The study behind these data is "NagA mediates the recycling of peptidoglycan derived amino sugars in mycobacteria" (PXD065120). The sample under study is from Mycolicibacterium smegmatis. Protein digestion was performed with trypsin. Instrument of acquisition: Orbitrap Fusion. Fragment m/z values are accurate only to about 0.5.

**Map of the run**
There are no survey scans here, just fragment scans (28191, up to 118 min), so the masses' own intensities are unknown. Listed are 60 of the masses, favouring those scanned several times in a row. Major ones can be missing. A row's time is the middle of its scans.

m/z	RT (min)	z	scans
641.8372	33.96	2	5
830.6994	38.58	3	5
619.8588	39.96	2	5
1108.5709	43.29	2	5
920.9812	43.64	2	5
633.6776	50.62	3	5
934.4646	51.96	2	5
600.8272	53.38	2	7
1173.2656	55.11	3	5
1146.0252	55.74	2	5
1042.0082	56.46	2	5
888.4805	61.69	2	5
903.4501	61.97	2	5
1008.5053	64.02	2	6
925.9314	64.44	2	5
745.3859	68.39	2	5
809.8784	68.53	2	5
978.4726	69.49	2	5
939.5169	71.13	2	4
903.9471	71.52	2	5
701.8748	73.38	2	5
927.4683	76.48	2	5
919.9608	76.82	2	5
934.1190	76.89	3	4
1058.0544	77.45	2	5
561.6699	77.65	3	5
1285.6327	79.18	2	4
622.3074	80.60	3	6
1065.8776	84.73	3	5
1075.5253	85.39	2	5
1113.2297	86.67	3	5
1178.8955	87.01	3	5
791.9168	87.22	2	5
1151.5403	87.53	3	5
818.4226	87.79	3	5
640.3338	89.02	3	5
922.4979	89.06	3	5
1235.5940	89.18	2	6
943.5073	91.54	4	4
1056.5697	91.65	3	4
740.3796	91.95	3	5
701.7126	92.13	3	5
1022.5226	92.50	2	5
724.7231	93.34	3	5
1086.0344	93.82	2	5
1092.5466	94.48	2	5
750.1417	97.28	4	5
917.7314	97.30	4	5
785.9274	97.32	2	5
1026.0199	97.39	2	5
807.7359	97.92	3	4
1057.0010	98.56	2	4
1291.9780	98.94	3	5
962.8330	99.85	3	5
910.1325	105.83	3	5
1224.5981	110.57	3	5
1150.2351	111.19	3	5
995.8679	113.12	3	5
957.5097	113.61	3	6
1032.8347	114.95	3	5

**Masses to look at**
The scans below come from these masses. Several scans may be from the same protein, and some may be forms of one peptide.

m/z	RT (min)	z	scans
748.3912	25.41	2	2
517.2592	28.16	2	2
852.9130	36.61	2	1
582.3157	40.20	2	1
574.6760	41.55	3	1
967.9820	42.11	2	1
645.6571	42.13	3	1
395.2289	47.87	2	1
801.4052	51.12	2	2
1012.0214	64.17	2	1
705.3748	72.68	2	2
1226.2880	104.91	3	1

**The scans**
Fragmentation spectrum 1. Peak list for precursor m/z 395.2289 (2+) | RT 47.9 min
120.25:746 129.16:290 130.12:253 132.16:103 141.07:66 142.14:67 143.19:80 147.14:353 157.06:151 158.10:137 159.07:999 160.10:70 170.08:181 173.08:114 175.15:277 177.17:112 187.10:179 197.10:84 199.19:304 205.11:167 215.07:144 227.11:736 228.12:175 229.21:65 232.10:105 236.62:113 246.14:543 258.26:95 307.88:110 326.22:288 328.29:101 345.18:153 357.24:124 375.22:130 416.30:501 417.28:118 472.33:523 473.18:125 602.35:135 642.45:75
Peak annotations:
147.14,y1 +K
246.14,y2 +V
375.22,y3 +E
472.33,y4 +P
236.62,y4^2
642.45,y6 +GL
205.11,b2 +FG
129.16,y1-H2O
357.24,y3-H2O
187.10,b2-H2O
177.17,a2
473.18,y4 iso1
First choice: FGLPEVK - more likely than not, 80%; FGIPEVK - less likely, 20%
The sequence fits with Ile and with Leu.
Source protein: Probable enoyl-CoA hydratase EchA17 (MSMEI_5063, I7G713)

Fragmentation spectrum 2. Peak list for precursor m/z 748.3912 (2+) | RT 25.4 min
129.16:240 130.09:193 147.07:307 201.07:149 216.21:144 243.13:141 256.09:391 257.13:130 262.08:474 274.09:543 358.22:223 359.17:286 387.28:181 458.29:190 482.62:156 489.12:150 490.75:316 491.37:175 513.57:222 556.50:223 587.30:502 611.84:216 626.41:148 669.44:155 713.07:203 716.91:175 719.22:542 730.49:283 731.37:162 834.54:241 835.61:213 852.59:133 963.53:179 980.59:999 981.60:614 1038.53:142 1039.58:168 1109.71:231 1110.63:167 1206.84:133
Peak annotations:
147.07,y1 +K
262.08,y2 +D
458.29,y4 +PV
626.41,y6 +PA
980.59,y9 +PTR
490.75,y9^2
1109.71,y10 +E
611.84,y11^2 +L
669.44,y12^2 +D
713.07,y13^2 +S
274.09,b3 +ASD
387.28,b4 +L
1038.53,b10
129.16,y1-H2O
963.53,y9-NH3
256.09,b3-H2O
852.59,b8-H2O
359.17,a4
981.60,y9 iso1
1110.63,y10 iso1
First choice: ASDLEPTRPAPVDK - almost certain, 99%
Source protein: Uncharacterized protein (MSMEI_1224, I7F7Y9)

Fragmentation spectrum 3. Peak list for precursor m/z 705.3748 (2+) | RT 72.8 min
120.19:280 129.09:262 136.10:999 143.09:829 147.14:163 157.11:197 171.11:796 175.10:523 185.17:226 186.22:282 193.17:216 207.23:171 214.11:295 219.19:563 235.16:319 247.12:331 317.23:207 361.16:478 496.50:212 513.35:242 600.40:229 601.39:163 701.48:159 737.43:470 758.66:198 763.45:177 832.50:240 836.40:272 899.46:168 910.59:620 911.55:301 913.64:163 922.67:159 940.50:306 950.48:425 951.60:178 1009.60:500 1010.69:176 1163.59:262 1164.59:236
Peak annotations:
147.14,y1 +K
317.23,y3 +AV
737.43,y7
836.40,y8 +V
950.48,y9 +N
1163.59,y11 +NV
247.12,b2 +FV
361.16,b3 +N
1164.59,b11
129.09,y1-H2O
219.19,a2
951.60,y9 iso1
First choice: FVNVNVASFDAVK - almost certain, 99%
Source protein: acetolactate synthase (MSMEI_4545, I7GDW7)

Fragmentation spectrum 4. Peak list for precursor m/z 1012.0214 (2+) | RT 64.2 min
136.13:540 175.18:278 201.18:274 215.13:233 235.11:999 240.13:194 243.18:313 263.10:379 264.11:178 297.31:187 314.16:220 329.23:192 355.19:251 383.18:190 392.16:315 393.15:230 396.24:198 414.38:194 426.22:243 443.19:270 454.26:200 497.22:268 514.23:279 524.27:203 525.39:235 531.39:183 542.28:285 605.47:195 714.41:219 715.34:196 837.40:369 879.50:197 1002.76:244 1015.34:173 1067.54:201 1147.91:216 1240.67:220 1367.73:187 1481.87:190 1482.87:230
Peak annotations:
175.18,y1 +R
1240.67,y11
1481.87,y14 +PGS
201.18,b2 +AE
329.23,b3 +Q
443.19,b4 +N
542.28,b5 +V
383.18,y3-NH3
497.22,y4-NH3
426.22,b4-NH3
524.27,b5-H2O
525.39,b5-NH3
1067.54,b11-NH3
514.23,y4 or a5
1367.73,y13-NH3 or a14
First choice: AEQNVPGSPGFVLVNNPQR - highly likely, 90%
Source protein: Putative ESX-1 scaffolding and assembly protein SaeA (saeA, A0QNH4)

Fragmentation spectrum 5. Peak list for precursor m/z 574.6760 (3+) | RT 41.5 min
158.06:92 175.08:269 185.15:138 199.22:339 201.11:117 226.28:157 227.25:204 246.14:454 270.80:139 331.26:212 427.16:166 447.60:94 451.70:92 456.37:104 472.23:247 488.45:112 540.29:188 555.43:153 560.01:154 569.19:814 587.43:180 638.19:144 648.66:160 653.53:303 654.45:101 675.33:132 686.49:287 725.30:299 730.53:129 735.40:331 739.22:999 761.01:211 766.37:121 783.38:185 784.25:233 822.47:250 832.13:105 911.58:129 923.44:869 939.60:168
Peak annotations:
175.08,y1 +R
246.14,y2 +A
472.23,y4 +PE
648.66,y11^2
783.38,y14^2 +GNV
427.16,b4
540.29,b5 +L
270.80,b5^2
653.53,b6 +L
766.37,b7 +I
739.22,b13^2
158.06,y1-NH3
725.30,y6-NH3
654.45,b6 iso1
First choice: RGNVLLITINRPEAR - almost certain, 99%
Source protein: Probable enoyl-CoA hydratase EchA17 (MSMEI_5063, I7G713)

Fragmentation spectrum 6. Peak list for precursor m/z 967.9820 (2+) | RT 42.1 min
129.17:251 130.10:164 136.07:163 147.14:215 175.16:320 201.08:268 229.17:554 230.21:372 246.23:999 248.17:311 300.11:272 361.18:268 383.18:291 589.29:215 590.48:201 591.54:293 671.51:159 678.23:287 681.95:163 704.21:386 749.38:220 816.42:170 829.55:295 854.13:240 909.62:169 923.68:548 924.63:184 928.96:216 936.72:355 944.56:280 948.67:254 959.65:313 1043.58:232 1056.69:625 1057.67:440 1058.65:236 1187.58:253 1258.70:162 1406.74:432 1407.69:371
Peak annotations:
175.16,y1 +R
246.23,y2 +A
361.18,y3 +D
589.29,y5 +LD
816.42,y7 +QV
944.56,y8 +Q
1043.58,y9 +V
1406.74,y12 +PEH
704.21,y12^2
854.13,y15^2 +ATQ
229.17,b2 +VE
300.11,b3 +A
909.62,y16-H2O^2
383.18,b4-H2O
201.08,a2
1407.69,y12 iso1
First choice: VEATQPEHVQQVLDDAR - almost certain, 99%
Source protein: Uncharacterized protein (MSMEI_1224, I7F7Y9)

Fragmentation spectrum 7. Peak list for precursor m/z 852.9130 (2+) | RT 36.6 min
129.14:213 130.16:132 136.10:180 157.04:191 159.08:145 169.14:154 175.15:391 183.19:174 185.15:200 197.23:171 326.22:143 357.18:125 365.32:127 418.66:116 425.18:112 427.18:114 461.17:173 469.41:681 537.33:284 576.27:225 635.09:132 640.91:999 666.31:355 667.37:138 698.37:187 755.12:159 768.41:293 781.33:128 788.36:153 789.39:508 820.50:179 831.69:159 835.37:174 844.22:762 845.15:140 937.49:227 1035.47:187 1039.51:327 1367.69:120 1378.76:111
Peak annotations:
175.15,y1 +R
537.33,y4 +AQY
666.31,y5 +E
781.33,y6 +D
937.49,y7 +R
469.41,y7^2
640.91,y10^2 +EVD
698.37,y11^2 +D
755.12,y12^2 +I
197.23,b2 +VP
425.18,b4 +ID
768.41,b7 +EVD
1039.51,b9 +RD
1367.69,b12 +EAQ
157.04,y1-H2O
1035.47,y8-NH3
169.14,a2
844.22,precursor-H2O^2
136.10,immonium Y
667.37,y5 iso1
First choice: VPIDEVDRDEAQYR - almost certain, 99%
Source protein: Putative ESX-1 scaffolding and assembly protein SaeA (saeA, A0QNH4)

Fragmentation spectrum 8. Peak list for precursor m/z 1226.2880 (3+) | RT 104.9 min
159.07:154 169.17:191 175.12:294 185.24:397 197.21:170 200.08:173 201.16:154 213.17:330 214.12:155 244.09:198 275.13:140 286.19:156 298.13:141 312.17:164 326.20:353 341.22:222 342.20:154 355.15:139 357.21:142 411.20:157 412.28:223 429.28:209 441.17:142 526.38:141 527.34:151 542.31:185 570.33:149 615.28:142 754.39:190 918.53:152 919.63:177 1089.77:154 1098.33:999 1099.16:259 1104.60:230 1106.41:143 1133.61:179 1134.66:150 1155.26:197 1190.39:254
Peak annotations:
175.12,y1 +R
918.53,y8
1104.60,y9 +W
1098.33,y19^2
1190.39,y21^2 +AI
213.17,b2 +VL
429.28,b4 +TD
526.38,b5 +P
754.39,b7 +VE
357.21,y3-H2O
185.24,a2
286.19,a3 or y2-H2O
411.20,b4-H2O or y7^2
159.07,immonium W
First choice: VLTDPVETGTATIAIPQDVQAEAHDWPVSLFAER - highly likely, 90%
Source protein: acetolactate synthase (MSMEI_4545, I7GDW7)

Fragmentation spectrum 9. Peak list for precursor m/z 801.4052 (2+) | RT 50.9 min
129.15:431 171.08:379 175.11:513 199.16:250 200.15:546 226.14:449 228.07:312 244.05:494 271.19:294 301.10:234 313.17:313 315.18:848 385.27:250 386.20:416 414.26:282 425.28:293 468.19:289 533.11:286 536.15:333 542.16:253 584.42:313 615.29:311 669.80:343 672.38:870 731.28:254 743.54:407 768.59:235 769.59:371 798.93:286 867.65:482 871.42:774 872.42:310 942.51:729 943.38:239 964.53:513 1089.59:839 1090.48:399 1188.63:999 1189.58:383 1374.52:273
Peak annotations:
175.11,y1 +R
615.29,y7
672.38,y8 +G
743.54,y9 +A
871.42,y11 +AG
942.51,y12 +A
1089.59,y13 +F
1188.63,y14 +V
129.15,b2 +GA
244.05,b3 +D
315.18,b4 +A
414.26,b5 +V
731.28,b8 +VFA
226.14,b3-H2O
386.20,a5
872.42,y11 iso1
943.38,y12 iso1
1090.48,y13 iso1
1189.58,y14 iso1
First choice: GADAVVFAAGAGPGSGAAR - almost certain, 99%
Source protein: NAD dependent epimerase/dehydratase family protein (MSMEG_2941, A0QWH2)

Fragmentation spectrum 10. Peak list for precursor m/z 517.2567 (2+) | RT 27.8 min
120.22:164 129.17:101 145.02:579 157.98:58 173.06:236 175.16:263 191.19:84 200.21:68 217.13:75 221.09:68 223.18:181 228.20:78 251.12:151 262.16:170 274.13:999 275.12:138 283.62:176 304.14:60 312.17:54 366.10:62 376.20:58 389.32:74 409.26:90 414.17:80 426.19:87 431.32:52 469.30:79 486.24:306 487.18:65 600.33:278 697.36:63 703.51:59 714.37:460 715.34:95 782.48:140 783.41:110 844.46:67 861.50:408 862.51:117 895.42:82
Peak annotations:
175.16,y1 +R
274.13,y2 +V
389.32,y3 +D
486.24,y4 +P
600.33,y5 +N
714.37,y6 +N
861.50,y7 +F
431.32,y7^2
173.06,b2 +TA
469.30,y4-NH3
697.36,y6-NH3
844.46,y7-NH3
145.02,a2
120.22,immonium F
487.18,y4 iso1
715.34,y6 iso1
862.51,y7 iso1
First choice: TAFNNPDVR - almost certain, 99%
Source protein: acetolactate synthase (MSMEI_4545, I7GDW7)

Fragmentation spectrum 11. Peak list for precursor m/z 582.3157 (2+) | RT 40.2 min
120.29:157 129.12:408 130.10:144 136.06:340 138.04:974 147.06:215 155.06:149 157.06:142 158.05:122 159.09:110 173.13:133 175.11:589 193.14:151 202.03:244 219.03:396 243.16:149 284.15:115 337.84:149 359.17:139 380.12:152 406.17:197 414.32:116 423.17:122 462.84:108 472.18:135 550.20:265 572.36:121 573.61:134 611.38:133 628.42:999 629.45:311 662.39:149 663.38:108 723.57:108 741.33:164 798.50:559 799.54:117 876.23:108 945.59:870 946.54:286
Peak annotations:
175.11,y1 +R
628.42,y5
741.33,y6 +L
798.50,y7 +G
945.59,y8 +F
219.03,b2 +AM(ox)
423.17,b4 +FG
157.06,y1-H2O
611.38,y5-NH3
406.17,b4-NH3
573.61,precursor-H2O^2
629.45,y5 iso1
799.54,y7 iso1
946.54,y8 iso1
First choice: AM(ox)FGLPEVKR - almost certain, 99%
Source protein: Probable enoyl-CoA hydratase EchA17 (MSMEI_5063, I7G713)

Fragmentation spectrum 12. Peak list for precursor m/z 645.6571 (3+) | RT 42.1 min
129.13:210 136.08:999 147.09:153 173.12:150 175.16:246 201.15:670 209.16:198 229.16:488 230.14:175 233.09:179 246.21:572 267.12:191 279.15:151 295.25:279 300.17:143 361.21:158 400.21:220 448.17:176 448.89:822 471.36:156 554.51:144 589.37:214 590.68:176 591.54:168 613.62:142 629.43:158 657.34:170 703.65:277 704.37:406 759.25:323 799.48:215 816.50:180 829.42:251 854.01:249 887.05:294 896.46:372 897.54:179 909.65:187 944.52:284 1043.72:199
Same neutral mass as scan 6, at another charge and at about the same time. Recurring here: scan 6's y1, y2, y3, y5, y7, y8, y9 and y15^2.
Peak annotations:
175.16,y1 +R
246.21,y2 +A
361.21,y3 +D
589.37,y5 +LD
295.25,y5^2
816.50,y7 +QV
944.52,y8 +Q
1043.72,y9 +V
590.68,y10^2 +H
854.01,y15^2
229.16,b2 +VE
300.17,b3 +A
799.48,y7-NH3
909.65,y16-H2O^2
201.15,a2
First choice: VEATQPEHVQQVLDDAR - almost certain, 99%
Source protein: Uncharacterized protein (MSMEI_1224, I7F7Y9)

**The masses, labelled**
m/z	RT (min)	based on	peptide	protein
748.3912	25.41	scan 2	ASDLEPTRPAPVDK	Uncharacterized protein (I7F7Y9)
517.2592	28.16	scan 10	TAFNNPDVR	acetolactate synthase (I7GDW7)
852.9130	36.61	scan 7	VPIDEVDRDEAQYR	saeA
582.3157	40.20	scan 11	AM(ox)FGLPEVKR	Probable enoyl-CoA hydratase EchA17 (I7G713)
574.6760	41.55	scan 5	RGNVLLITINRPEAR	Probable enoyl-CoA hydratase EchA17 (I7G713)
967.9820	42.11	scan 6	VEATQPEHVQQVLDDAR	Uncharacterized protein (I7F7Y9)
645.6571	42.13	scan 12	VEATQPEHVQQVLDDAR	Uncharacterized protein (I7F7Y9)
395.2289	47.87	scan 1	FGLPEVK (I or L uncertain)	Probable enoyl-CoA hydratase EchA17 (I7G713)
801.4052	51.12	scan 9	GADAVVFAAGAGPGSGAAR	NAD dependent epimerase/dehydratase family protein (A0QWH2)
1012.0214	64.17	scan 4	AEQNVPGSPGFVLVNNPQR	saeA
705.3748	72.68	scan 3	FVNVNVASFDAVK	acetolactate synthase (I7GDW7)
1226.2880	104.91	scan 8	VLTDPVETGTATIAIPQDVQAEAHDWPVSLFAER	acetolactate synthase (I7GDW7)

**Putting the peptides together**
- Scans 1, 5 and 11: 3 peptides of Probable enoyl-CoA hydratase EchA17 (MSMEI_5063, I7G713). These scans cover residues 28-42 and 144-153 of its 279 residues.
- Scans 2, 6 and 12: 2 peptides of Uncharacterized protein (MSMEI_1224, I7F7Y9). These scans cover residues 2-15 and 289-305 of its 455 residues.
- Scans 3, 8 and 10: 3 peptides of acetolactate synthase (MSMEI_4545, I7GDW7). These scans cover residues 196-229 and 339-360 of its 649 residues.
- Scans 4 and 7: 2 peptides of Putative ESX-1 scaffolding and assembly protein SaeA (saeA, A0QNH4). These scans cover residues 281-294 and 587-605 of its 692 residues.